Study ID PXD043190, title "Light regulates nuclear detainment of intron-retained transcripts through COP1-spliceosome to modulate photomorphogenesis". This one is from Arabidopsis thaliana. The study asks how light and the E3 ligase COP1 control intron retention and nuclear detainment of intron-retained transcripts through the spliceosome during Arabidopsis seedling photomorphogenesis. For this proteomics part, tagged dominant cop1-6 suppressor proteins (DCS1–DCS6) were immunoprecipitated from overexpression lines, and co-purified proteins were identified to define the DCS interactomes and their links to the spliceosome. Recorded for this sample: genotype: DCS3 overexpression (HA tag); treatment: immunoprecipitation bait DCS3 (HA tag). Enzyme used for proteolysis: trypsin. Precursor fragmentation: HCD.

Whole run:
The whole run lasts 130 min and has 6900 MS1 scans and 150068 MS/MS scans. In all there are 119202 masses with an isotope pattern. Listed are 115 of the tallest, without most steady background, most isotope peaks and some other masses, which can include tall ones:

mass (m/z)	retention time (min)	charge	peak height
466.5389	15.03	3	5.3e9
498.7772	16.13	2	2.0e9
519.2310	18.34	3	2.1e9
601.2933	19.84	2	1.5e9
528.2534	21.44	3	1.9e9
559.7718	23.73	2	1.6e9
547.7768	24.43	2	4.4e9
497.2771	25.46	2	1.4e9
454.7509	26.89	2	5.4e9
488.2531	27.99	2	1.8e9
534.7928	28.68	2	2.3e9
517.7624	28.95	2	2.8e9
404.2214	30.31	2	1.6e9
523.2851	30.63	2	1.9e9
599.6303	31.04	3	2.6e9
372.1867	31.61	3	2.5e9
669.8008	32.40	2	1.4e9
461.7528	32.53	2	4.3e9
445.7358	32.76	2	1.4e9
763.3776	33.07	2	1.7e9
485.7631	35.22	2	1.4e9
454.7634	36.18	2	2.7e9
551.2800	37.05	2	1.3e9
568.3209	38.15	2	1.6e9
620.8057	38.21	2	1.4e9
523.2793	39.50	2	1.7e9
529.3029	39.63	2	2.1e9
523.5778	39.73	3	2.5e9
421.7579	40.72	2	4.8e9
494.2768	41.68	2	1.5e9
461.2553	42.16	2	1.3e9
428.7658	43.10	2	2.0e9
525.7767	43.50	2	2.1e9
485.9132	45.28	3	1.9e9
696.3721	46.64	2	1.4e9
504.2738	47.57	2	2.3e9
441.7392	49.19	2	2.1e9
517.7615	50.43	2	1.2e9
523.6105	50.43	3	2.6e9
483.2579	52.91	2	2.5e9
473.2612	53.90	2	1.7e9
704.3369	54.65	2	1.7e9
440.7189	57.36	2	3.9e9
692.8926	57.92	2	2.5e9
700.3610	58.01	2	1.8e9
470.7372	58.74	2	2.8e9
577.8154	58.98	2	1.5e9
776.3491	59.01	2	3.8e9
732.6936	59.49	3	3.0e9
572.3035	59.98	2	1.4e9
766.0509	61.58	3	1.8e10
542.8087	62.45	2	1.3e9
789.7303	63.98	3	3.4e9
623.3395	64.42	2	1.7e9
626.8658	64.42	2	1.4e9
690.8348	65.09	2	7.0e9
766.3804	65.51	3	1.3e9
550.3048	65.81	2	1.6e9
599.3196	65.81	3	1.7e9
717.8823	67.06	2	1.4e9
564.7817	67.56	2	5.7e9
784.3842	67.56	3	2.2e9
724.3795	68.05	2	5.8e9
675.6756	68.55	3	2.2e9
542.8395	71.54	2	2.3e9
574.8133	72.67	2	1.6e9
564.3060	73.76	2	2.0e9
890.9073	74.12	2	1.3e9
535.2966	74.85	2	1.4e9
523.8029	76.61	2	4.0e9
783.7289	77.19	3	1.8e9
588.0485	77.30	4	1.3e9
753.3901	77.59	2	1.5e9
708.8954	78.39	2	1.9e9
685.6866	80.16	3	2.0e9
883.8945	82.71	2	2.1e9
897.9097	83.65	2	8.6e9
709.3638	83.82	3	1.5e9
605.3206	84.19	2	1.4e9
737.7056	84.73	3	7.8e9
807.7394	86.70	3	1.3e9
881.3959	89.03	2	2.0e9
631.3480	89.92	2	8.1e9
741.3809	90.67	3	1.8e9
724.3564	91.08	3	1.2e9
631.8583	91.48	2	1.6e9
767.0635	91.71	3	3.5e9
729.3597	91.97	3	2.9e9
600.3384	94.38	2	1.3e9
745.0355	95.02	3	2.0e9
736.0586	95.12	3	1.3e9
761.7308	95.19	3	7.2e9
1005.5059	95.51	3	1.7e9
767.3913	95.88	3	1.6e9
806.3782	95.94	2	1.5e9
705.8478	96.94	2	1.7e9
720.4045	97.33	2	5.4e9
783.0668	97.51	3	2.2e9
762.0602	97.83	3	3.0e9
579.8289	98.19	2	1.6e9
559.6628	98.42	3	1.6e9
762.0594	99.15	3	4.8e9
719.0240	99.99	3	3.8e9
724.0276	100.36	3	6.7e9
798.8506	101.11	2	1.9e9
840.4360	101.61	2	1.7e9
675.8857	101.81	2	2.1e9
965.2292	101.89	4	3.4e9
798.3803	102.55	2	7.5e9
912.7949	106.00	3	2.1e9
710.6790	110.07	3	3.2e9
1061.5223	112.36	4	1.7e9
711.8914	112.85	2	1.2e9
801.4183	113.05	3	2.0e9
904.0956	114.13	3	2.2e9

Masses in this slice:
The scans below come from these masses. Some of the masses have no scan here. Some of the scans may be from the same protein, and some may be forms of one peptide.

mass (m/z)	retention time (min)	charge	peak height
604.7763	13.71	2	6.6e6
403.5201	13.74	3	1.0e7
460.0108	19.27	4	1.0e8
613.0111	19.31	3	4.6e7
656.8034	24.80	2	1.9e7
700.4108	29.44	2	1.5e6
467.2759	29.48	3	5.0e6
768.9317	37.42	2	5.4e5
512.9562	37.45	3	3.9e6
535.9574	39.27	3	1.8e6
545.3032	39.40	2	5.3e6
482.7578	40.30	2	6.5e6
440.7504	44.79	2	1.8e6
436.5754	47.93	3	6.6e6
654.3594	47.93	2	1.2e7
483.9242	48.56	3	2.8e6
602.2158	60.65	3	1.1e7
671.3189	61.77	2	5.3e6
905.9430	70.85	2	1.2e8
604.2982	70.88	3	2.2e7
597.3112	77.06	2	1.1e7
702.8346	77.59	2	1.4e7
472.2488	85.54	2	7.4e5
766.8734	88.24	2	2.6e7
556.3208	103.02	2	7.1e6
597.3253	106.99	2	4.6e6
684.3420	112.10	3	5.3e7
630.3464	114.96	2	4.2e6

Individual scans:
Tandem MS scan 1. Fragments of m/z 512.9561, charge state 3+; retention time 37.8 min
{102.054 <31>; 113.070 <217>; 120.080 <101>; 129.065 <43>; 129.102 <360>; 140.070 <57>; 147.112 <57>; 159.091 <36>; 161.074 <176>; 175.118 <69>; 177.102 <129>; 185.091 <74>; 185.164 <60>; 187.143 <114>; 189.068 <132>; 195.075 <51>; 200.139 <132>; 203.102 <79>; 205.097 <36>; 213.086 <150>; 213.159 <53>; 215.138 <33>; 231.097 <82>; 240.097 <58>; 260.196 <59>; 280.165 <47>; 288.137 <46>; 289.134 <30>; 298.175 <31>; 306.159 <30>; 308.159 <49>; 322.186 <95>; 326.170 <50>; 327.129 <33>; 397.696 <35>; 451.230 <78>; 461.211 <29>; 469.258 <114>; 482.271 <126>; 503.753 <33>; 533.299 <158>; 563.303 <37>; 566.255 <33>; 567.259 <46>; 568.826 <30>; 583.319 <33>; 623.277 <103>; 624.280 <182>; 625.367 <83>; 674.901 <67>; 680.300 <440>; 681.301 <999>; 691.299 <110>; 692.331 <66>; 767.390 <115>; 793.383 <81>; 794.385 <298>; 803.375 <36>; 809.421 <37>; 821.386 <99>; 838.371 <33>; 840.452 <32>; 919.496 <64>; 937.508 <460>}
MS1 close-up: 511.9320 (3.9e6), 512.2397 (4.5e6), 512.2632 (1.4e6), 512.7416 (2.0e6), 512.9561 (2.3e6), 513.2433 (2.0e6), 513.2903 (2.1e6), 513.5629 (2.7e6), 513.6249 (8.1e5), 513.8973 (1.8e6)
Assignment: GMVLAKPGSITPHTK, probability 99%
From: Elongation factor Tu, chloroplastic (TUFA, P17745)
Labelled peaks:
129.102  y1-H2O
147.112  y1
161.074  a2
189.068  b2
288.137  b3
469.258  y9++
482.271  y4
533.299  y10++
568.826  y11++
583.319  y5
625.367  y12++
674.901  y13++
840.452  y8
919.496  y9-H2O
937.508  y9
Likely interfering peptide: ETIGGDEFR [z=2] - y1 175.118, b2 231.097, y2 322.186, y3 451.230, y4 566.255, y5 623.277, y6 680.300, y7 793.383

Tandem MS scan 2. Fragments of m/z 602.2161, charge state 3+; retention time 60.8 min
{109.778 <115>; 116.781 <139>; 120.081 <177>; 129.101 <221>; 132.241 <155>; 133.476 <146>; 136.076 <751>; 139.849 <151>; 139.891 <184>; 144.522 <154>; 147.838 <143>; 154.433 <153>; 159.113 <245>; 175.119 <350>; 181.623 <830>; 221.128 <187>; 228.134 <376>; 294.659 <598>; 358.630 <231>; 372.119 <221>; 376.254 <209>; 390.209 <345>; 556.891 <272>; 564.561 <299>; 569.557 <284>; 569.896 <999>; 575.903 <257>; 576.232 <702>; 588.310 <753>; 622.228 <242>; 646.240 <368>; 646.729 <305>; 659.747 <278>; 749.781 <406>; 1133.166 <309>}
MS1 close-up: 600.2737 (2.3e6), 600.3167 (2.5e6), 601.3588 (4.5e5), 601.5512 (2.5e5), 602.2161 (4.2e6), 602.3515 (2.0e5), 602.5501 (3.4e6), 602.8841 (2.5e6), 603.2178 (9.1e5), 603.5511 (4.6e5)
Assignment: unassigned

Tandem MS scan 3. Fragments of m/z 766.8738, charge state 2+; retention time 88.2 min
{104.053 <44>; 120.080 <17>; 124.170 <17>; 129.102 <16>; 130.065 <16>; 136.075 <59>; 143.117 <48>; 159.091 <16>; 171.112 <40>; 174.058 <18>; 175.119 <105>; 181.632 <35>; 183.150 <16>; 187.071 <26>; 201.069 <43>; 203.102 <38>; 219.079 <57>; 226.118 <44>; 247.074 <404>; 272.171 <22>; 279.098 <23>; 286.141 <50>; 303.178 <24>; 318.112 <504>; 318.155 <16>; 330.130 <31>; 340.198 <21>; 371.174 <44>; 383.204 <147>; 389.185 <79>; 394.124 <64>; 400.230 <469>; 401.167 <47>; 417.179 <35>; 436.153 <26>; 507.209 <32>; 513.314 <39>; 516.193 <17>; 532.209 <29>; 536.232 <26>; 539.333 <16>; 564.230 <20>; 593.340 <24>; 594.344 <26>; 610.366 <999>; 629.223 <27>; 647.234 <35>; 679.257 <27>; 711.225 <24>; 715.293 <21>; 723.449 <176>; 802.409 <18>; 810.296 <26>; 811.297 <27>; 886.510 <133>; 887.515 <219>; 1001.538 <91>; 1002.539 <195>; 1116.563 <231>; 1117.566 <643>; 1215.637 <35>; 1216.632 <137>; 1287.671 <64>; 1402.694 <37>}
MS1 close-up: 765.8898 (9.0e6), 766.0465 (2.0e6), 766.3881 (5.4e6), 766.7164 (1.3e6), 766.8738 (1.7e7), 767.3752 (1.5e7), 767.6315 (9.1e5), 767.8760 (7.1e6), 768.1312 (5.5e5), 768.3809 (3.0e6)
Assignment: MDAVDDYIPIPQR, probability 99%
From: Elongation factor Tu, chloroplastic (TUFA, P17745)
Labelled peaks:
104.053  immonium M
136.075  immonium Y
143.117  internal AV-CO
171.112  internal AV
175.119  y1
187.071  internal DA
219.079  a2
226.118  internal PQ
247.074  b2
279.098  internal DY
286.141  internal DAV
303.178  y2
318.112  b3
330.130  internal VDD
383.204  y3-NH3
389.185  a4
394.124  internal DDY
400.230  y3
401.167  internal DAVD
417.179  b4
507.209  internal DDYI
513.314  y4
532.209  b5
593.340  y5-NH3
610.366  y5
629.223  b6-H2O
647.234  b6
723.449  y6
810.296  b7
811.297  b7 13C
886.510  y7
1001.538  y8
1116.563  y9
1215.637  y10

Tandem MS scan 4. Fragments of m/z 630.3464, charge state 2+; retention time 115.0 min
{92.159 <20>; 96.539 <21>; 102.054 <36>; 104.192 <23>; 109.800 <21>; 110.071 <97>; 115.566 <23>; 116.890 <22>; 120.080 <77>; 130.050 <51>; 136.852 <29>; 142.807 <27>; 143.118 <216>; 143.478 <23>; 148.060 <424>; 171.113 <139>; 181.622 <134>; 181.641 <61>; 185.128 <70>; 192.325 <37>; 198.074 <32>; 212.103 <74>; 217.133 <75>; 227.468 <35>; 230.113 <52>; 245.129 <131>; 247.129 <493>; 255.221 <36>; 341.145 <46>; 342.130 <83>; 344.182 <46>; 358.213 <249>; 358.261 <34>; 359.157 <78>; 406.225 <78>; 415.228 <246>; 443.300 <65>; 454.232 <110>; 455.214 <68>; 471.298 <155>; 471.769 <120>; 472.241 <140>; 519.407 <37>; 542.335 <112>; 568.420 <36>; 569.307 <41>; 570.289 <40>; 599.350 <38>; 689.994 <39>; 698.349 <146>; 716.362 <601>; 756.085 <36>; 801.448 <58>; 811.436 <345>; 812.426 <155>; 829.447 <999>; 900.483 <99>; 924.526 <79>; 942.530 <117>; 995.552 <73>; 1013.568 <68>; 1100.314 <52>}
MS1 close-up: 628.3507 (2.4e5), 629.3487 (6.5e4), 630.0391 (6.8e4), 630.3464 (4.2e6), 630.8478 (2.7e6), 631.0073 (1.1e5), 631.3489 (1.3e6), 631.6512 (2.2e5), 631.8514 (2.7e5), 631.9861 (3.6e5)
Assignment: QTELPFLLAVE, probability 99%
From: Elongation factor Tu, chloroplastic (TUFA, P17745)
Labelled peaks:
102.054  immonium E
120.080  immonium F
130.050  y1-H2O
143.118  internal AV-CO
148.060  y1
171.113  internal AV
185.128  internal LA
212.103  b2-H2O
217.133  internal PF-CO
230.113  b2
245.129  internal PF
247.129  y2
341.145  b3-H2O
342.130  b3-NH3
344.182  internal TEL
358.213  internal LPF
359.157  b3
454.232  b4-H2O
455.214  b4-NH3
471.298  internal LPFL
472.241  b4
542.335  internal PFLLA
698.349  b6-H2O
716.362  b6
801.448  a7
811.436  b7-H2O
812.426  b7-NH3
829.447  b7
924.526  b8-H2O
942.530  b8
995.552  b9-H2O
1013.568  b9

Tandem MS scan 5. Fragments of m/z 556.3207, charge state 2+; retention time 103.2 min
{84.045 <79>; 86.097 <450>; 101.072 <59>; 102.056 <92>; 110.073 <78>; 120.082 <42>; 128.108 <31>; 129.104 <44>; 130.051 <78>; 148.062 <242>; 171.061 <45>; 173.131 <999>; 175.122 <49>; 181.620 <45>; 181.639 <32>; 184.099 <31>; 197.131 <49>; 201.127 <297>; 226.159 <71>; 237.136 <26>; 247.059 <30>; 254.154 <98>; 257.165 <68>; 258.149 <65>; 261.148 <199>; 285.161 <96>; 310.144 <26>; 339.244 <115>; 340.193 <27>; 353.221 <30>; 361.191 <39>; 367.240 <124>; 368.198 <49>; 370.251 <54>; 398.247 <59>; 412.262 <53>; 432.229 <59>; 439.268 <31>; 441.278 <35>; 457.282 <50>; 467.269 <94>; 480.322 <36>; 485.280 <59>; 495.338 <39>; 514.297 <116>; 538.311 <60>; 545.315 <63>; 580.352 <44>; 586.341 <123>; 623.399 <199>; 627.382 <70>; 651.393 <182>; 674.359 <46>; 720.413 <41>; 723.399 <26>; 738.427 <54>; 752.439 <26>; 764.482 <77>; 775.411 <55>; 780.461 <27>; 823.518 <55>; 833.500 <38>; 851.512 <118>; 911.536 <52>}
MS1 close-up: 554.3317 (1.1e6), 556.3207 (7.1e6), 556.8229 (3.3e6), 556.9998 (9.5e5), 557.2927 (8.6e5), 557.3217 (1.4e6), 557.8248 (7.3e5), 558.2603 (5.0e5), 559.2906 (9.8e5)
Assignment: TVGAGVIGT[Dehydrated]ILE, probability 90%
From: Elongation factor Tu, chloroplastic (TUFA, P17745)
Labelled peaks:
84.045  immonium E-H2O
86.097  immonium L/I
102.056  immonium E
130.051  y1-H2O
148.062  y1
173.131  a2
197.131  internal T[Dehydrated]I
201.127  b2
254.154  internal IGT[Dehydrated]
258.149  b3
261.148  y2
285.161  internal VGAG
353.221  internal VIGT[Dehydrated]
367.240  internal IGT[Dehydrated]I
368.198  b5-H2O
457.282  a6
467.269  b6-H2O
485.280  b6
514.297  y5
580.352  b7-H2O
627.382  y6
720.413  b9-H2O
738.427  b9
823.518  a10
833.500  b10-H2O
851.512  b10
911.536  y10

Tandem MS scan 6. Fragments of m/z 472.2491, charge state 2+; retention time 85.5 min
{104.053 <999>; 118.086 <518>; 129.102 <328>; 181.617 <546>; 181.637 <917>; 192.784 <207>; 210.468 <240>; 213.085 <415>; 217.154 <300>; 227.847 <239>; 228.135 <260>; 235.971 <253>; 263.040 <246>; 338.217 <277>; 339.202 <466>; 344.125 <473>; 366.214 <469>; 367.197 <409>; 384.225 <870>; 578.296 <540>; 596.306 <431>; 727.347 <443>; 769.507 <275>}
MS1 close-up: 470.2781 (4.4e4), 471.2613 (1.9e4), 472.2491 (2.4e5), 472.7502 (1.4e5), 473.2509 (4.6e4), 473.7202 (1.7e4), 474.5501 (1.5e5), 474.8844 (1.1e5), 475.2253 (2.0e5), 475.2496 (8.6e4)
Assignment: QVGVPDMVV, probability 99%
From: Elongation factor Tu, chloroplastic (TUFA, P17745)
Labelled peaks:
104.053  immonium M
118.086  y1
213.085  internal PD
217.154  y2
228.135  b2
344.125  internal PDM
366.214  b4-H2O
367.197  b4-NH3
384.225  b4
578.296  b6-H2O
596.306  b6
727.347  b7

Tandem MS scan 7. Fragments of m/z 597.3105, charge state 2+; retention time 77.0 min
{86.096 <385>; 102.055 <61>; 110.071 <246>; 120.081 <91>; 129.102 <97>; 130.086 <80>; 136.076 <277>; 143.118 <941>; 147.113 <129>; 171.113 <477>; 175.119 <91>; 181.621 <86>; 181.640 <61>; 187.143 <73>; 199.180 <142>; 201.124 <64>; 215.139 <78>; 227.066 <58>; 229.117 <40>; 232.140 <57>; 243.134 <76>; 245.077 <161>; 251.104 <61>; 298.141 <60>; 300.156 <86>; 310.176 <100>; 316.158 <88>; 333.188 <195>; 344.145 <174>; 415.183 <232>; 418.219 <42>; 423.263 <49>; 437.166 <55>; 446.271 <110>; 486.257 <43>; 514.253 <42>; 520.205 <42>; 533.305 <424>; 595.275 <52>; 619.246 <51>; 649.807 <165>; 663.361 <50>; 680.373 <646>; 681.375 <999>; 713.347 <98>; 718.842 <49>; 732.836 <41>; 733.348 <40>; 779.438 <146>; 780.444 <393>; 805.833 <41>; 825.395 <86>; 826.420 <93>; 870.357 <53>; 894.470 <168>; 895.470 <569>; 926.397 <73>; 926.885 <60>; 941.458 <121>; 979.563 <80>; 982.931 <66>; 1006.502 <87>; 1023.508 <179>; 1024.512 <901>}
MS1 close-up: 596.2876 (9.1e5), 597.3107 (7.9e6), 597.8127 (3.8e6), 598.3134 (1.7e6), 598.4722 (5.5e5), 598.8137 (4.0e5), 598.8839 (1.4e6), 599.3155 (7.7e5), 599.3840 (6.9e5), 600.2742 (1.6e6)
Assignment: AVEDVFSITGR, probability 99%
From: Elongation factor Tu, chloroplastic (TUFA, P17745)
Labelled peaks:
86.096  immonium L/I
102.055  immonium E
120.081  immonium F
143.118  a2
171.113  b2
175.119  y1
187.143  internal IT-CO
201.124  internal SI
215.139  internal IT
227.066  internal ED-H2O
229.117  internal VE
232.140  y2
245.077  internal ED
300.156  b3
316.158  y3-NH3
333.188  y3
344.145  internal VED
415.183  b4
446.271  y4
486.257  a5
514.253  b5
533.305  y5
680.373  y6
779.438  y7
894.470  y8
1023.508  y9

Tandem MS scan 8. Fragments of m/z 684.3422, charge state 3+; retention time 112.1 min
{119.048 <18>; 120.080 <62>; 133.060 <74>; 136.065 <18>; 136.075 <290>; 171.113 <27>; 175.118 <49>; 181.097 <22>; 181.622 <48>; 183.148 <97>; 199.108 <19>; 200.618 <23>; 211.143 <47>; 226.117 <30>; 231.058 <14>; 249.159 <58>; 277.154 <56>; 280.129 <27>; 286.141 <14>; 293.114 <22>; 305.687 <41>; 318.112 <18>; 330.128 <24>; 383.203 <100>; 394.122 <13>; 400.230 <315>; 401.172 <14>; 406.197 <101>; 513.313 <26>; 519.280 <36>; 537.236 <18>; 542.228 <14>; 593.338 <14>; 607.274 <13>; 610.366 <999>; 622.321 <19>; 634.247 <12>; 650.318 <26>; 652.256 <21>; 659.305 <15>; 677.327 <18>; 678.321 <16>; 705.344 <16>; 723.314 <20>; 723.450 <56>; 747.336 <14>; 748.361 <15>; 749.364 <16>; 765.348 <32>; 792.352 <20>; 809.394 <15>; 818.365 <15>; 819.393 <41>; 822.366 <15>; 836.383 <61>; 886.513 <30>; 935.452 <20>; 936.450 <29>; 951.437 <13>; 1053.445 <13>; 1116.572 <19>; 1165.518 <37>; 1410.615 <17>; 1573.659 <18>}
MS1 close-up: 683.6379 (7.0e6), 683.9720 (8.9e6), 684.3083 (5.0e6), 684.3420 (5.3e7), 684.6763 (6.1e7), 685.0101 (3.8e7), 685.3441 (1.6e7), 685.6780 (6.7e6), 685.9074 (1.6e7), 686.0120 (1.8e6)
Against scan 3, the neutral mass is about 518.27 Da heavier. Shared peaks include scan 3's y1, y3, y4, y5, y6, y7 and y9. Moved by the same mass: scan 3's b2 to 765.348 (b6 here), b3 to 836.383 (b7 here), b4 to 935.452 (b8 here).
Assignment: IYELMDAVDDYIPIPQR, probability 99%
From: Elongation factor Tu, chloroplastic (TUFA, P17745)
Labelled peaks:
136.075  immonium Y
171.113  internal AV
175.118  y1
183.148  internal IP-CO
200.618  y3++
211.143  internal IP
226.117  internal PQ
249.159  a2
277.154  b2
286.141  internal DAV
293.114  internal YE
305.687  y5++
318.112  internal MDA
330.128  internal VDD
383.203  y3-NH3
394.122  internal DDY
400.230  y3
406.197  b3
513.313  y4
519.280  b4
537.236  internal YELM
593.338  y5-NH3
610.366  y5
622.321  a5
650.318  b5
723.450  y6
747.336  b6-H2O
765.348  b6
836.383  b7
886.513  y7
935.452  b8
1116.572  y9

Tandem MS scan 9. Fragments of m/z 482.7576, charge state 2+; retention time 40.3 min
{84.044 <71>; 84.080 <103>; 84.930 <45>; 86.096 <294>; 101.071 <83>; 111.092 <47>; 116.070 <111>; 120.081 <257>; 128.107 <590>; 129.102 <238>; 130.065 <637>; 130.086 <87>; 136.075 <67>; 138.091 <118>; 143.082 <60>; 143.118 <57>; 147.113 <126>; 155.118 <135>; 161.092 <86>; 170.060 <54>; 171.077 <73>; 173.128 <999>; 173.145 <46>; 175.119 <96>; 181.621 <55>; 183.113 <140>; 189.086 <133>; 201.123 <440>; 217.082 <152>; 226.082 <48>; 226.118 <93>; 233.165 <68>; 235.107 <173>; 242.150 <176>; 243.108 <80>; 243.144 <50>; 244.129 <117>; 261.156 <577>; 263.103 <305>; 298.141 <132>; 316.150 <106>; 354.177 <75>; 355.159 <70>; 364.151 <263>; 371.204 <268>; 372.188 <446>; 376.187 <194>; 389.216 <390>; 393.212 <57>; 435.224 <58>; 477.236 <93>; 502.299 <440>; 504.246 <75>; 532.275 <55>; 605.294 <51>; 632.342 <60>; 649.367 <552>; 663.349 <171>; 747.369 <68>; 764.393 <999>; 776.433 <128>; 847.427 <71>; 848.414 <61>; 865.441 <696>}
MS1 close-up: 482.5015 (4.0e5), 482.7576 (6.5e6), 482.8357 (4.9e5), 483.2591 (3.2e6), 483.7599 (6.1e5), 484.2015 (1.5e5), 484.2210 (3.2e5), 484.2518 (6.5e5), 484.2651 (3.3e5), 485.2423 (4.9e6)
Assignment: VTDFLQNK, probability 99%
From: hypothetical protein (AT9943_LOCUS17149, A0A7G2F241)
Labelled peaks:
84.044  immonium Q-NH3
84.080  immonium K-NH3
86.096  immonium L/I
101.071  immonium Q
120.081  immonium F
129.102  y1-H2O
130.086  y1-NH3
147.113  y1
173.128  a2
183.113  b2-H2O
189.086  internal TD-CO
201.123  b2
217.082  internal TD
235.107  internal DF-CO
242.150  internal LQ
243.108  internal QN
243.144  y2-H2O
244.129  y2-NH3
261.156  y2
263.103  internal DF
298.141  b3-H2O
316.150  b3
364.151  internal TDF
371.204  y3-H2O
372.188  y3-NH3
376.187  internal DFL
389.216  y3
477.236  internal TDFL
502.299  y4
504.246  internal DFLQ
632.342  y5-NH3
649.367  y5
747.369  y6-NH3
764.393  y6
847.427  y7-H2O
848.414  y7-NH3
865.441  y7

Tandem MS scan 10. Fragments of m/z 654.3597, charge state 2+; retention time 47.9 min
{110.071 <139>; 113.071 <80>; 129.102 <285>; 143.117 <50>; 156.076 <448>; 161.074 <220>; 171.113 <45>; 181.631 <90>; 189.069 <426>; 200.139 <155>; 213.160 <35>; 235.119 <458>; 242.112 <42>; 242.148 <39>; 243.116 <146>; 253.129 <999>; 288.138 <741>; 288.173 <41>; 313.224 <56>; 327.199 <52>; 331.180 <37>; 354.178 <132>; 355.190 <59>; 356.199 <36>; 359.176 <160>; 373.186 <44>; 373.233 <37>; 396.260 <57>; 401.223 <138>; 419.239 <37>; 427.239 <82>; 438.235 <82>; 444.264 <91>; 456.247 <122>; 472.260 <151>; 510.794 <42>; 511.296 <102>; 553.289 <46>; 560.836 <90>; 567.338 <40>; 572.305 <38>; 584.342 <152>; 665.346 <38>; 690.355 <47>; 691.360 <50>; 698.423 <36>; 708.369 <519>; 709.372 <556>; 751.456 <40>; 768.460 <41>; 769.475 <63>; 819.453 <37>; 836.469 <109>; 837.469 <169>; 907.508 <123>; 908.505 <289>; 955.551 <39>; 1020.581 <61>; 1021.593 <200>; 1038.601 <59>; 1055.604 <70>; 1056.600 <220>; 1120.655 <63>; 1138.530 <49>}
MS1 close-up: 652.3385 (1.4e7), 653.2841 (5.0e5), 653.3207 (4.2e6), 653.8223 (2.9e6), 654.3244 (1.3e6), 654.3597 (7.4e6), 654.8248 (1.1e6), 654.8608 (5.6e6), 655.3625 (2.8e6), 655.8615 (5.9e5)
Relative to scan 1, the neutral mass is about 229.14 Da lighter. Shared peaks include that scan's b2 and b3. Moved by the same mass, divided by the ion's charge: scan 1's y4 to 253.129 (y2 here), y5 to 354.178 (y3 here), y9 to 708.369 (y7 here), y12++ to 510.794 (y10++ here).
Assignment: GMVLAKPGSITPH, probability 99%
From: Elongation factor Tu, chloroplastic (TUFA, P17745)
Labelled peaks:
110.071  immonium H
156.076  y1
161.074  a2
189.069  b2
200.139  internal AK
213.160  internal VL
235.119  y2-H2O
242.112  internal PGS
253.129  y2
288.138  b3
313.224  internal LAK
354.178  y3
401.223  b4
444.264  a5
456.247  internal PGSIT
472.260  b5
510.794  y10++
690.355  y7-H2O
708.369  y7
836.469  y8
907.508  y9
1020.581  y10
1055.604  b11

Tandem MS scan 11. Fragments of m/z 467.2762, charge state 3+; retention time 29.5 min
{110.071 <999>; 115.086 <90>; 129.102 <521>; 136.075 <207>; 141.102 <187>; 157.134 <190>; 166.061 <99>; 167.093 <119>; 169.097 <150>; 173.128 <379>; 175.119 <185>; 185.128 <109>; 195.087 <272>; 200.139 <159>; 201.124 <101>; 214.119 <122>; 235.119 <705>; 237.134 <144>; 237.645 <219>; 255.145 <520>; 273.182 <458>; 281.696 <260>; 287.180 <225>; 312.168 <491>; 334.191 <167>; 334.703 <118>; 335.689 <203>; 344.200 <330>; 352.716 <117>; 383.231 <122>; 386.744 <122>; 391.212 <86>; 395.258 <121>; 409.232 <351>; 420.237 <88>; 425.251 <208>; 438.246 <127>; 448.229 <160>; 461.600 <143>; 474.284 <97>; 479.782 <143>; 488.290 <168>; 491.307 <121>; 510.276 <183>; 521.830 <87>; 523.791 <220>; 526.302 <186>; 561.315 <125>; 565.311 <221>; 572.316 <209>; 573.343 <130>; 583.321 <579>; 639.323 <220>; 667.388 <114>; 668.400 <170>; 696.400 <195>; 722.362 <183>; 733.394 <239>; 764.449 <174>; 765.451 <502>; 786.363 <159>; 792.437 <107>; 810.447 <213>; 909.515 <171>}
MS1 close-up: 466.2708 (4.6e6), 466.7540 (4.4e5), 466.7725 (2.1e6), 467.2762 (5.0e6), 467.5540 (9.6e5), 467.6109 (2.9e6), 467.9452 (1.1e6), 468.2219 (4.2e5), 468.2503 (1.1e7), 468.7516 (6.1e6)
Assignment: KKPHVNIGTIGHV, probability 99%
From: Elongation factor Tu, chloroplastic (TUFA, P17745)
Labelled peaks:
110.071  immonium H
129.102  b2++
167.093  internal GH-CO
195.087  internal GH
214.119  internal VN
235.119  internal PH
237.134  y2-H2O
237.645  b4-NH3++
255.145  y2
287.180  b5-NH3++
312.168  y3
344.200  b6-NH3++
352.716  b6++
425.251  y4
448.229  internal PHVN
461.600  precursor-NH3+++
474.284  b4-NH3
479.782  b9-NH3++
488.290  b9++
491.307  b4
523.791  y10++
526.302  y5
561.315  internal PHVNI
565.311  y6-H2O
572.316  y11++
573.343  b11++
583.321  y6
696.400  y7
792.437  y8-H2O
810.447  y8
909.515  y9

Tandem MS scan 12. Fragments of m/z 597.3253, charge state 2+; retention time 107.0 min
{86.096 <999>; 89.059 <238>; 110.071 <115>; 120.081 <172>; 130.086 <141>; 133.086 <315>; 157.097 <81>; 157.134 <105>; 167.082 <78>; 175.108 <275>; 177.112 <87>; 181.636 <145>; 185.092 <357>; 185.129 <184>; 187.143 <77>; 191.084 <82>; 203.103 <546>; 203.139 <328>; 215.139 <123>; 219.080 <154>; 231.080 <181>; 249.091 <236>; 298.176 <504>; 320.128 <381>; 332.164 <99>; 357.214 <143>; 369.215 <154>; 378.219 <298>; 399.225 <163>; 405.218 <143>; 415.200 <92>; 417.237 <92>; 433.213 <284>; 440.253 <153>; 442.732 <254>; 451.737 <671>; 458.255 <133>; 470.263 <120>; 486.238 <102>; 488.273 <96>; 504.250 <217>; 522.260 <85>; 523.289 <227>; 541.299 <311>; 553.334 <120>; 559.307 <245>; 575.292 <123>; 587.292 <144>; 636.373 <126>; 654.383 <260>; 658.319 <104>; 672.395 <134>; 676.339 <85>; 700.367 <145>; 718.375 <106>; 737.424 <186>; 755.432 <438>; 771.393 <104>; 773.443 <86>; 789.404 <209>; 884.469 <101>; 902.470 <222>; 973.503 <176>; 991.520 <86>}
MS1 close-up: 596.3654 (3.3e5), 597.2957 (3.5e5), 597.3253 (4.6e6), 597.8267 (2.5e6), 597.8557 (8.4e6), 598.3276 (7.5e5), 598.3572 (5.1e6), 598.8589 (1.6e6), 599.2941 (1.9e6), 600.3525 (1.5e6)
Assignment: TTLTAALTM[Oxidation]ALA, probability 99%
From: Elongation factor Tu, chloroplastic (TUFA, P17745)
Labelled peaks:
86.096  immonium L/I
175.108  a2
185.092  b2-H2O
185.129  y2-H2O
187.143  internal TL-CO
191.084  internal M[Oxidation]A-CO
203.103  b2
203.139  y2
215.139  internal TL
219.080  internal M[Oxidation]A
231.080  internal TM[Oxidation]-H2O
249.091  internal TM[Oxidation]
298.176  b3-H2O
320.128  internal TM[Oxidation]A
332.164  internal M[Oxidation]AL
357.214  y4-CH4SO
399.225  b4-H2O
417.237  b4
433.213  internal ALTM[Oxidation]
470.263  b5-H2O
488.273  b5
504.250  y5-H2O
522.260  y5
541.299  b6-H2O
559.307  b6
654.383  b7-H2O
672.395  b7
755.432  b8-H2O
773.443  b8
902.470  b9-H2O
973.503  b10-H2O
991.520  b10

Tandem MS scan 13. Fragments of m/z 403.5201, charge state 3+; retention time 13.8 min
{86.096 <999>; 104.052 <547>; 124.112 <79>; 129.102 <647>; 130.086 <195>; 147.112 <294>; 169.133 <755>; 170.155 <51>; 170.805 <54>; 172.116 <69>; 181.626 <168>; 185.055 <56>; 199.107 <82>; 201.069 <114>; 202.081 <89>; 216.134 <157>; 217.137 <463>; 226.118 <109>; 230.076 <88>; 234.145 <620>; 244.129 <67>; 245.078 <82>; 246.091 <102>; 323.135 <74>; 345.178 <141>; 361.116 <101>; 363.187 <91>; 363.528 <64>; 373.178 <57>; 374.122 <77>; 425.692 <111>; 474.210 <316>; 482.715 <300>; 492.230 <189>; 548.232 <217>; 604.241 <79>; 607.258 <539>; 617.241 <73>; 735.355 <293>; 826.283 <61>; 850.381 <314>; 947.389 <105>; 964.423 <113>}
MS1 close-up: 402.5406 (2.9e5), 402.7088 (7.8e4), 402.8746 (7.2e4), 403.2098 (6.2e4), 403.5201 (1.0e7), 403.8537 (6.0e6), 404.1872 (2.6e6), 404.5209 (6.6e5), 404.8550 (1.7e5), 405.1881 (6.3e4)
Assignment: IMNDKDEESK, probability 99%
From: Elongation factor Tu, chloroplastic (TUFA, P17745)
Labelled peaks:
86.096  immonium L/I
104.052  immonium M
129.102  y1-H2O
130.086  y1-NH3
147.112  y1
202.081  internal ND-CO
216.134  y2-H2O
217.137  a2
230.076  internal ND
234.145  y2
244.129  internal DK
245.078  internal DE
246.091  internal MN
345.178  y3-H2O
361.116  internal MND
363.187  y3
374.122  internal DEE
425.692  y7++
482.715  y8++
492.230  y4
548.232  y9++
607.258  y5
735.355  y6
850.381  y7
947.389  y8-NH3
964.423  y8

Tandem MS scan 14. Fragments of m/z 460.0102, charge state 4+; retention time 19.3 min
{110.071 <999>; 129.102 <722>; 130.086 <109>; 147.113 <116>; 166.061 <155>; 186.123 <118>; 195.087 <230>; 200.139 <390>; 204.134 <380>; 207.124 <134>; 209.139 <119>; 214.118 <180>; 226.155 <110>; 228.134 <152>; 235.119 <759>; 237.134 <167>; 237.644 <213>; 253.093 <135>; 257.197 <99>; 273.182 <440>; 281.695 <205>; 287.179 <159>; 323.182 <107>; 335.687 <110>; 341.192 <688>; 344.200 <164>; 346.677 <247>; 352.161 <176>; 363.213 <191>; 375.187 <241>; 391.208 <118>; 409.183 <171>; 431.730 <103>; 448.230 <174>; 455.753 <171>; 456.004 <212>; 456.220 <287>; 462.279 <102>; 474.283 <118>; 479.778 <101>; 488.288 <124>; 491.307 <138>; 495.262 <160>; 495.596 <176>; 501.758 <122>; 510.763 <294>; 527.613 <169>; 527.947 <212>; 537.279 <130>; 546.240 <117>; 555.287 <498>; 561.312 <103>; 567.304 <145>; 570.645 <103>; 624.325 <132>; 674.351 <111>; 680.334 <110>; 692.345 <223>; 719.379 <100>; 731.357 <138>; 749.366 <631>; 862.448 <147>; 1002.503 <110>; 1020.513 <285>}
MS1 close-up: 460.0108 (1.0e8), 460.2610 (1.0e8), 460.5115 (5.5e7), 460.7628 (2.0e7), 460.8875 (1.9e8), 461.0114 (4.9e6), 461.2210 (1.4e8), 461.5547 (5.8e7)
Against scan 11, the neutral mass is about 437.20 Da heavier. Shared peaks include scan 11's b2++, b4 and b9++. Shifted by that mass: scan 11's y2 to 692.345 (y6 here), y3 to 749.366 (y7 here), y4 to 862.448 (y8 here), y6 to 1020.513 (y10 here).
Assignment: KKPHVNIGTIGHVDHGK, probability 99%
From: Elongation factor Tu, chloroplastic (TUFA, P17745)
Labelled peaks:
110.071  immonium H
129.102  b2++
130.086  y1-NH3
147.113  y1
186.123  y2-H2O
195.087  internal GH
200.139  internal NI-CO
204.134  y2
207.124  internal PH-CO
209.139  internal HV-CO
214.118  internal VN
226.155  internal KP
228.134  internal NI
235.119  internal PH
237.134  internal HV
237.644  b4-NH3++
253.093  internal DH
257.197  b2
287.179  b5-NH3++
323.182  y3-H2O
341.192  y3
344.200  b6-NH3++
346.677  y6++
352.161  internal HVD
363.213  internal KPH
375.187  y7++
409.183  internal GHVD
431.730  y8++
448.230  internal PHVN
455.753  precursor-NH3++++
456.004  precursor-NH3++++ 13C
456.220  y4
462.279  internal KPHV
474.283  b4-NH3
479.778  b9-NH3++
488.288  b9++
491.307  b4
495.262  y14+++
495.596  y14+++ 13C
501.758  y10-H2O++
510.763  y10++
527.613  y15+++
527.947  y15+++ 13C
537.279  y5-H2O
555.287  y5
561.312  internal PHVNI
567.304  y11++
624.325  y12++
692.345  y6
731.357  y7-H2O
749.366  y7
862.448  y8
1002.503  y10-H2O
1020.513  y10

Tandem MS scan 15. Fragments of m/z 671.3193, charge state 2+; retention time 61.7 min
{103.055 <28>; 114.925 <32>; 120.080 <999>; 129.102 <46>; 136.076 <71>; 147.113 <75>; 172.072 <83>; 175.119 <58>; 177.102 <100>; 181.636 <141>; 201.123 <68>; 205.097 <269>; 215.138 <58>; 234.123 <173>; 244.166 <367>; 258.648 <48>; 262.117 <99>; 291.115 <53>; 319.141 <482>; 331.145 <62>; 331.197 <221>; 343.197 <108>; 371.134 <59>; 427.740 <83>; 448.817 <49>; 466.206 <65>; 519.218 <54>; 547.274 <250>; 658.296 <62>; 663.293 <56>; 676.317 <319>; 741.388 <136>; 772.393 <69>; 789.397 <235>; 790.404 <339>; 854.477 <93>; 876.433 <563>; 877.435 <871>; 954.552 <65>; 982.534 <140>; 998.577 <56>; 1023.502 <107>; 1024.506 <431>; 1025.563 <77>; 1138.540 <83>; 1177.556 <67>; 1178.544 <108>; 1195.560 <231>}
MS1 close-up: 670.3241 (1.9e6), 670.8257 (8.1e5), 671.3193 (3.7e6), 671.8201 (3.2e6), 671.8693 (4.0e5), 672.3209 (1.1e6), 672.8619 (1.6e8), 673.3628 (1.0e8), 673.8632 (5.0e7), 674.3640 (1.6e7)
Assignment: FGNFSIESESPK, probability 99%
From: Glutathione S-transferase U20 (GSTU20, Q8L7C9)
Labelled peaks:
120.080  immonium F
129.102  y1-H2O
147.113  y1
172.072  internal GN
177.102  a2
201.123  internal SI
205.097  b2
234.123  internal NF-CO
244.166  y2
262.117  internal NF
319.141  b3
331.197  y3
466.206  b4
547.274  y5
658.296  y6-H2O
676.317  y6
789.397  y7
876.433  y8
1023.502  y9

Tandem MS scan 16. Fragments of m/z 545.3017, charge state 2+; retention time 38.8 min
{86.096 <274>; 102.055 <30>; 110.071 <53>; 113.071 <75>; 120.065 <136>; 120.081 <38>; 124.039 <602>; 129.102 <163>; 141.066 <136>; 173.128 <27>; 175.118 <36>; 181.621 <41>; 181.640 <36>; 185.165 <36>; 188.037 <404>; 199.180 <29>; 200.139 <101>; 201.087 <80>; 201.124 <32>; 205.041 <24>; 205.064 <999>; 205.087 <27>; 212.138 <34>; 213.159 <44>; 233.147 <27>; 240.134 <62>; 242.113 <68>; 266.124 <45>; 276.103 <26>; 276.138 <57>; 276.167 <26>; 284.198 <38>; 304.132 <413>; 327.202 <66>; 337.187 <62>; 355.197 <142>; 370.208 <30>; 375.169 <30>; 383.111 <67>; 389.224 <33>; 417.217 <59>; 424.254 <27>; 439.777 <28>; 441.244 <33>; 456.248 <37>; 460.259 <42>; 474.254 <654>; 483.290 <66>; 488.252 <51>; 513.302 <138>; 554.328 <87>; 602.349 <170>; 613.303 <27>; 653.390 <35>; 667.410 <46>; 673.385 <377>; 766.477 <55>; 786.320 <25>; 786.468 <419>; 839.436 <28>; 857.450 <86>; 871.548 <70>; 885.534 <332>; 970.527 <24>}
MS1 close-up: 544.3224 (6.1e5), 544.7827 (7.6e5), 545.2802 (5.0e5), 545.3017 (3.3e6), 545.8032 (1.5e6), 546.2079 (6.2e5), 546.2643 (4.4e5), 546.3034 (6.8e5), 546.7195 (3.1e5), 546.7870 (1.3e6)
Assignment: GM[Oxidation]VLAKPGSIT, probability 99%
From: Elongation factor Tu, chloroplastic (TUFA, P17745)
Labelled peaks:
86.096  immonium L/I
102.055  y1-H2O
120.065  y1
141.066  b2-CH4SO
173.128  internal SI-CO
185.165  internal VL-CO
200.139  internal AK
201.124  internal SI
205.064  b2
213.159  internal VL
233.147  y2
240.134  b3-CH4SO
242.113  internal PGS
276.138  a3
284.198  internal VLA
304.132  b3
355.197  internal PGSI
370.208  internal KPGS
417.217  b4
424.254  b5-CH4SO
456.248  y5-H2O
460.259  a5
474.254  y5
488.252  b5
513.302  precursor-CH4SO++
602.349  y6
673.385  y7
786.468  y8
839.436  b9-H2O
857.450  b9
885.534  y9
970.527  b10

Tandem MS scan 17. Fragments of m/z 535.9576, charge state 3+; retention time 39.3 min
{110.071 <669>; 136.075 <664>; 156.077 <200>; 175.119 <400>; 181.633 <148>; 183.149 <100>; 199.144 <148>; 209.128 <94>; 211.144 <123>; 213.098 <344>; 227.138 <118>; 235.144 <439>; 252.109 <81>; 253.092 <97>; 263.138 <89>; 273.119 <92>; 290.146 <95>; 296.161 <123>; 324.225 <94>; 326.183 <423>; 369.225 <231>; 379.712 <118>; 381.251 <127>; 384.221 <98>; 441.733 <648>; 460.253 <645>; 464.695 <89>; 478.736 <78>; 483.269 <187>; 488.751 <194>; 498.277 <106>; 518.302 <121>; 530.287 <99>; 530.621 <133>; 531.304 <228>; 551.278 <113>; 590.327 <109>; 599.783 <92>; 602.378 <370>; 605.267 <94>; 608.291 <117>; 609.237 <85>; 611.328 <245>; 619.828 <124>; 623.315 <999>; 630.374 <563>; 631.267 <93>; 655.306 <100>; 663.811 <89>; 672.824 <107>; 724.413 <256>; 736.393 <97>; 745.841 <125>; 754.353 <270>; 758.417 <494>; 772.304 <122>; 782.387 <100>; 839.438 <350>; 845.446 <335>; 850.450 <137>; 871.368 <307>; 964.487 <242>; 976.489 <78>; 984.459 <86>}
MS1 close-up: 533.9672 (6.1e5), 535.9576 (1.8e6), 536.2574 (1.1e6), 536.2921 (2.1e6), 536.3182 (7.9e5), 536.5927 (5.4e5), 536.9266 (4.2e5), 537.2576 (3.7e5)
Assignment: RVFGAVHDLQNPPR, probability 99%
From: Expansin-like B1 (EXLB1, O23547)
Labelled peaks:
110.071  immonium H
175.119  y1
369.225  y3
384.221  b7++
441.733  b8++
483.269  y4
488.751  y8++
498.277  b9++
530.287  precursor-NH3+++
530.621  precursor-NH3+++ 13C
531.304  b5
602.378  a6
611.328  y5
630.374  b6
724.413  y6
839.438  y7
976.489  y8

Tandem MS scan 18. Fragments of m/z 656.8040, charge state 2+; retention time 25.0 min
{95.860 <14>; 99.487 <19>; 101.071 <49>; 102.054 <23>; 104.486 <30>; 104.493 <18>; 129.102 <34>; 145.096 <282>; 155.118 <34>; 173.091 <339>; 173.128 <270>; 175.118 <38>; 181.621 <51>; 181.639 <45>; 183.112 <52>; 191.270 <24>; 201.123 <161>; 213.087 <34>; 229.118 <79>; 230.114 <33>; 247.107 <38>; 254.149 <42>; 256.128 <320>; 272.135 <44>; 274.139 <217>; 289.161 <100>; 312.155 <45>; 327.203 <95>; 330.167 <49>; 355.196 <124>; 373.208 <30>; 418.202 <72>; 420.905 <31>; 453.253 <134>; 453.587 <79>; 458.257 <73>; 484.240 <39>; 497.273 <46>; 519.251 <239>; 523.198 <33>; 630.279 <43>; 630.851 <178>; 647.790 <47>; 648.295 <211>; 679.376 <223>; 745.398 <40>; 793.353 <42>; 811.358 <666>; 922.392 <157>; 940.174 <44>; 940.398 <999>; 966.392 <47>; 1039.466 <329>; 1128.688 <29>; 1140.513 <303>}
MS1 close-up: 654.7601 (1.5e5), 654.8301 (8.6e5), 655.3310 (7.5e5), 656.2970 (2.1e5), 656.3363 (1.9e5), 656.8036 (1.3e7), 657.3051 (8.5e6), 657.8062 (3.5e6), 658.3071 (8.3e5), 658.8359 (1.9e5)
Assignment: TATVEYETENR, probability 99%
From: Elongation factor Tu, chloroplastic (TUFA, P17745)
Labelled peaks:
102.054  immonium E
145.096  a2
173.091  b2
173.128  internal TV-CO
175.118  y1
183.112  internal TV-H2O
201.123  internal TV
229.118  internal VE
256.128  b3-H2O
272.135  y2-NH3
274.139  b3
289.161  y2
312.155  internal TVE-H2O
330.167  internal TVE
355.196  b4-H2O
373.208  b4
418.202  y3
484.240  b5-H2O
519.251  y4
523.198  internal EYET
630.279  y5-H2O
648.295  y5
793.353  y6-H2O
811.358  y6
922.392  y7-H2O
940.398  y7
1039.466  y8
1140.513  y9

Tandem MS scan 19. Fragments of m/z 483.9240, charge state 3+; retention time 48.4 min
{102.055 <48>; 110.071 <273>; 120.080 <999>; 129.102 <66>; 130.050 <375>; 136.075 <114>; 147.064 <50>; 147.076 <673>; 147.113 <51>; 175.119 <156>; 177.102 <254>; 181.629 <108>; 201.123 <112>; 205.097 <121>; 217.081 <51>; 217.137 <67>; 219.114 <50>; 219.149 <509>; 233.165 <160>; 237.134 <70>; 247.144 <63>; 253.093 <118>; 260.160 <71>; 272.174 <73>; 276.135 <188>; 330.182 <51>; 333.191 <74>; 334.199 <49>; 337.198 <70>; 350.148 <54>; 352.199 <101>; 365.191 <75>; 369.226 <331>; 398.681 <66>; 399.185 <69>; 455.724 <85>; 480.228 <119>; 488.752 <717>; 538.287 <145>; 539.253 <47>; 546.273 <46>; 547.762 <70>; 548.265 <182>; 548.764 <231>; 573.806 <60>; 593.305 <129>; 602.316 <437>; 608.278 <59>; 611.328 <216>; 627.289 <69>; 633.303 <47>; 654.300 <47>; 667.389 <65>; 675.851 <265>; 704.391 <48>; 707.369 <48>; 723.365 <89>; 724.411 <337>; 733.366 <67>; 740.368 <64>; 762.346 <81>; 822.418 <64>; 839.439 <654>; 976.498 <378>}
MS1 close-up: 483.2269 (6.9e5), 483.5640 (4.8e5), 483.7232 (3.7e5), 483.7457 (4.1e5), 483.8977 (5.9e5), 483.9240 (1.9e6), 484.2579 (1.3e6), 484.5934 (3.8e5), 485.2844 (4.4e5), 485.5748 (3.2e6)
Compared with scan 17, this peptide measures about 156.10 Da lighter. The peaks in common include that scan's y1, y3, y6, y8 and y8++.
Assignment: VFGAVHDLQNPPR, probability 99%
From: Expansin-like B1 (EXLB1, O23547)
Labelled peaks:
110.071  immonium H
120.080  immonium F
175.119  y1
177.102  internal FG-CO
205.097  internal FG
219.149  a2
237.134  internal VH
247.144  b2
253.093  internal HD
272.174  y2
276.135  internal FGA
352.199  y3-NH3
369.226  y3
488.752  y8++
538.287  y9++
573.806  y10++
593.305  y11-H2O++
602.316  y11++
611.328  b6
675.851  y12++
724.411  y6
822.418  y7-NH3
839.439  b8
976.498  y8

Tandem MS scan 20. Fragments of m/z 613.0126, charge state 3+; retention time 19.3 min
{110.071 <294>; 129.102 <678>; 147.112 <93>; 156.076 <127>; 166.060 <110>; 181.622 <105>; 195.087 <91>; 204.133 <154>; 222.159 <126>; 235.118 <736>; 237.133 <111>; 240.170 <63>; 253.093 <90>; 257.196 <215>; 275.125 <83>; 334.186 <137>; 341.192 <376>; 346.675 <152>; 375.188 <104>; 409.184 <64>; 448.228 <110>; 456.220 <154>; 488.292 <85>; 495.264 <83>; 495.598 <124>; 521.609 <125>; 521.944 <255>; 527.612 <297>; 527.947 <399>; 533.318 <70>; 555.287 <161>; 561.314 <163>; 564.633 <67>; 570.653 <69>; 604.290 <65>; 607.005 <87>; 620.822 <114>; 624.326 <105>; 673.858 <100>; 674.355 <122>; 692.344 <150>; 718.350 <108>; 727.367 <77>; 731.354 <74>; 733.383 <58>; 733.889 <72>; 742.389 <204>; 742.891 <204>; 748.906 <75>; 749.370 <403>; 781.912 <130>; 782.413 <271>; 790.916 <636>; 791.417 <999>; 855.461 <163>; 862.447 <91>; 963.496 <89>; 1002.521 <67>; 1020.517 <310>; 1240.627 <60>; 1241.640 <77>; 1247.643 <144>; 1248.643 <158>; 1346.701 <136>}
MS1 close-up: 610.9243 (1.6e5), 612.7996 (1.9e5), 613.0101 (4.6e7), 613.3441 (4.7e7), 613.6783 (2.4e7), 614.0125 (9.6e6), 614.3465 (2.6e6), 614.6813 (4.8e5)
Same neutral mass as scan 14, in a different charge state and at about the same time. Recurring here: that scan's y6++, y7, y7++, y8, y10, y12++, y14+++ and y15+++.
Assignment: KKPHVNIGTIGHVDHGK, probability 99%
From: Elongation factor Tu, chloroplastic (TUFA, P17745)
Labelled peaks:
110.071  immonium H
129.102  b2++
147.112  y1
195.087  internal GH
204.133  y2
235.118  internal PH
237.133  internal HV
240.170  b2-NH3
253.093  internal DH
257.196  b2
334.186  internal PHV
341.192  y3
346.675  y6++
375.188  y7++
409.184  internal GHVD
448.228  internal PHVN
456.220  y4
488.292  b9++
495.264  y14+++
495.598  y14+++ 13C
527.612  y15+++
527.947  y15+++ 13C
555.287  y5
561.314  internal PHVNI
607.005  precursor-H2O+++
624.326  y12++
673.858  y13++
674.355  y13++ 13C
692.344  y6
731.354  y7-H2O
733.383  y14-H2O++
733.889  y14-H2O++ 13C
742.389  y14++
742.891  y14++ 13C
749.370  y7
781.912  y15-H2O++
790.916  y15++
791.417  y15++ 13C
862.447  y8
963.496  y9
1020.517  y10
1247.643  y12
1248.643  y12 13C
1346.701  y13

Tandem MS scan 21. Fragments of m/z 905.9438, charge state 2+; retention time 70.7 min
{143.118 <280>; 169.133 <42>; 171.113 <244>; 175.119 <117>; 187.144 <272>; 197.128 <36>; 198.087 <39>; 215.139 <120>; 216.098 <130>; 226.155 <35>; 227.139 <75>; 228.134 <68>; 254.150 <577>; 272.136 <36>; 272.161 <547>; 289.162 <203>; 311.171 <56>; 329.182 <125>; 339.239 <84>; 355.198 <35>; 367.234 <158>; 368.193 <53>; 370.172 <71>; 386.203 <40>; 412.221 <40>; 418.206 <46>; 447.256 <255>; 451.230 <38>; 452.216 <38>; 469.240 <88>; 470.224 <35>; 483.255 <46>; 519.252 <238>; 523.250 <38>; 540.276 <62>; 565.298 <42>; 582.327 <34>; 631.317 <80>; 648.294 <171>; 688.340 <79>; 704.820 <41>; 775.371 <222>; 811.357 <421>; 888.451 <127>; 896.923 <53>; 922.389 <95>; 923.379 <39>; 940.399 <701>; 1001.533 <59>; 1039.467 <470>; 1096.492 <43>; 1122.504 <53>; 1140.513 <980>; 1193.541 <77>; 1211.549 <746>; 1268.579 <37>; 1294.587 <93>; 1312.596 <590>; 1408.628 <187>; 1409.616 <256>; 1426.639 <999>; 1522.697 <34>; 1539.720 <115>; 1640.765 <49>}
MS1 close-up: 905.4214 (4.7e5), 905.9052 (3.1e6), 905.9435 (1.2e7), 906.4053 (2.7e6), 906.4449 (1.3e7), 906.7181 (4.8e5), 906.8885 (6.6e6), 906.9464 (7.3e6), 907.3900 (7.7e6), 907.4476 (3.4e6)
Against scan 18, the neutral mass is about 498.28 Da heavier. Shared peaks include that scan's y2, y3, y4, y5, y6, y7, y8 and y9.
Assignment: GITINTATVEYETENR, probability 99%
From: Elongation factor Tu, chloroplastic (TUFA, P17745)
Labelled peaks:
143.118  a2
171.113  b2
175.119  y1
187.144  internal IT-CO
197.128  internal IT-H2O
198.087  internal NT-H2O
215.139  internal IT
216.098  internal NT
228.134  internal IN
254.150  b3-H2O
272.136  y2-NH3
272.161  b3
289.162  y2
311.171  internal TIN-H2O
329.182  internal TIN
367.234  b4-H2O
418.206  y3
519.252  y4
582.327  b6-H2O
648.294  y5
704.820  y12-H2O++
811.357  y6
922.389  y7-H2O
923.379  y7-NH3
940.399  y7
1039.467  y8
1122.504  y9-H2O
1140.513  y9
1193.541  y10-H2O
1211.549  y10
1294.587  y11-H2O
1312.596  y11
1408.628  y12-H2O
1409.616  y12-NH3
1426.639  y12
1539.720  y13
1640.765  y14

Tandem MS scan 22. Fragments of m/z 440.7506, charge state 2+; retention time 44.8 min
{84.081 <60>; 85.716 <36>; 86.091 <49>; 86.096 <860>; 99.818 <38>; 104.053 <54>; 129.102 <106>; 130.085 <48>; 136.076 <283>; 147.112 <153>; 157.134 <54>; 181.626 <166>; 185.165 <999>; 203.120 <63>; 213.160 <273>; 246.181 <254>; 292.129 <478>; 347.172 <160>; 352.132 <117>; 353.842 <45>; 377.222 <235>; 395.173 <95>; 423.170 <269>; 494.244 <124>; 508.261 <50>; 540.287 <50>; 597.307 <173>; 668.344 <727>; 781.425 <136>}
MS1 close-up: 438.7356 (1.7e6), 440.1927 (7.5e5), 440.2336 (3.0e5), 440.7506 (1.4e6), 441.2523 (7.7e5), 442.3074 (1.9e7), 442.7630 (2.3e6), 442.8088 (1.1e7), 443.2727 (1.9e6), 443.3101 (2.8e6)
Assignment: VLAGYMVK, probability 99%
From: Sterol 3-beta-glucosyltransferase UGT80A2 (UGT80A2, Q9M8Z7)
Labelled peaks:
84.081  immonium K-NH3
86.096  immonium L/I
104.053  immonium M
129.102  y1-H2O
130.085  y1-NH3
136.076  immonium Y
147.112  y1
185.165  a2
213.160  b2
246.181  y2
292.129  internal AGY
352.132  internal GYM
377.222  y3
423.170  internal AGYM
540.287  y4
597.307  y5
668.344  y6
781.425  y7

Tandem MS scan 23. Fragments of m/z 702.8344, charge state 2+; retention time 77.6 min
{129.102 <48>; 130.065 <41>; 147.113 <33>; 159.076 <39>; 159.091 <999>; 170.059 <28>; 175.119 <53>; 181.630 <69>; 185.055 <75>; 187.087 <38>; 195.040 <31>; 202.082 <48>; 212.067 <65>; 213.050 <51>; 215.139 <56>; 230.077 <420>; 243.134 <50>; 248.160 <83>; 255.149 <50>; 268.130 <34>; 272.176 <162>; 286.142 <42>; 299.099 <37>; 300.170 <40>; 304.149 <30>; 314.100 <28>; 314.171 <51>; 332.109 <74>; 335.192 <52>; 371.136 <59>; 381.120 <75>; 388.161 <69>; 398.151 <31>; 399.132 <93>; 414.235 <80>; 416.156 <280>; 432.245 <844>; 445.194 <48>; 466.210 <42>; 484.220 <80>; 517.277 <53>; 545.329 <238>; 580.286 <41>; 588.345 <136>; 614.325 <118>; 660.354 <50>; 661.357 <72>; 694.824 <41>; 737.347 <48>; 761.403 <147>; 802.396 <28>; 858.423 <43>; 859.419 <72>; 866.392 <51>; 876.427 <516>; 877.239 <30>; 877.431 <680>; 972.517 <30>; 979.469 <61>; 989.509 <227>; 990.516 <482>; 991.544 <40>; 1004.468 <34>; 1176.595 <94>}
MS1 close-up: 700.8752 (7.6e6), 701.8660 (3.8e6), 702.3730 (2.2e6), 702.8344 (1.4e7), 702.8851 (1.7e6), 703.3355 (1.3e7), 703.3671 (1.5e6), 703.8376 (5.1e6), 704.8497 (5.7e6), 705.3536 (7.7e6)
Assignment: DNWIDTDLPSTK, probability 99%
From: AT4g38690/F20M13_250 (F20M13.250, Q9SZP6)
Labelled peaks:
129.102  y1-H2O
147.113  y1
159.091  immonium W
202.082  a2
212.067  b2-H2O
213.050  b2-NH3
230.077  b2
248.160  y2
268.130  internal PST-H2O
272.176  internal WI-CO
286.142  internal PST
300.170  internal WI
314.100  internal DTD-H2O
332.109  internal DTD
335.192  y3
388.161  a3
399.132  b3-NH3
414.235  y4-H2O
416.156  b3
432.245  y4
445.194  internal IDTD
545.329  y5
660.354  y6
761.403  y7
858.423  y8-H2O
876.427  y8
989.509  y9

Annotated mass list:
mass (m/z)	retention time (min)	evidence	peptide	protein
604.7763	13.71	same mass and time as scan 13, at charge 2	IMNDKDEESK	TUFA
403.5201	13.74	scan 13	IMNDKDEESK	TUFA
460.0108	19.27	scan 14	KKPHVNIGTIGHVDHGK	TUFA
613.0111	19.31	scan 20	KKPHVNIGTIGHVDHGK	TUFA
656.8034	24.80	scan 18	TATVEYETENR	TUFA
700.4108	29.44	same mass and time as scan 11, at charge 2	KKPHVNIGTIGHV	TUFA
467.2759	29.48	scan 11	KKPHVNIGTIGHV	TUFA
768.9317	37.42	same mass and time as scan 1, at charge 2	GMVLAKPGSITPHTK	TUFA
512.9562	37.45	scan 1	GMVLAKPGSITPHTK	TUFA
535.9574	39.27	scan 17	RVFGAVHDLQNPPR	EXLB1
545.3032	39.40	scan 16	GM[Oxidation]VLAKPGSIT	TUFA
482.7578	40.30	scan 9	VTDFLQNK	hypothetical protein (A0A7G2F241)
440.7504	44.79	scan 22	VLAGYMVK	UGT80A2
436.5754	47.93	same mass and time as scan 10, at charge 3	GMVLAKPGSITPH	TUFA
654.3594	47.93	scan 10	GMVLAKPGSITPH	TUFA
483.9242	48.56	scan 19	VFGAVHDLQNPPR	EXLB1
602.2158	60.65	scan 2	unknown	-
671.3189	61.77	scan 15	FGNFSIESESPK	GSTU20
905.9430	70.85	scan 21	GITINTATVEYETENR	TUFA
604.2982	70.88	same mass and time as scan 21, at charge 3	GITINTATVEYETENR	TUFA
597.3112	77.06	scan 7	AVEDVFSITGR	TUFA
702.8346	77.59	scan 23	DNWIDTDLPSTK	F20M13.250
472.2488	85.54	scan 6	QVGVPDMVV	TUFA
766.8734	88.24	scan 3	MDAVDDYIPIPQR	TUFA
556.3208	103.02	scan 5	TVGAGVIGT[Dehydrated]ILE	TUFA
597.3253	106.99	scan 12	TTLTAALTM[Oxidation]ALA	TUFA
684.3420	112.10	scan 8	IYELMDAVDDYIPIPQR	TUFA
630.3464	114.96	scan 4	QTELPFLLAVE	TUFA

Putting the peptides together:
- Scans 1, 3, 4, 5, 6, 7, 8, 10, 11, 12, 13, 14, 16, 18, 20 and 21: 15 peptides of Elongation factor Tu, chloroplastic (TUFA, P17745). These scans cover residues 76-104, 127-142, 192-200, 266-301, 367-381, 422-431 and 465-476 of its 476 residues.
- Scans 17 and 19: 2 peptides of Expansin-like B1 (EXLB1, O23547). These scans cover residues 196-209 of its 250 residues.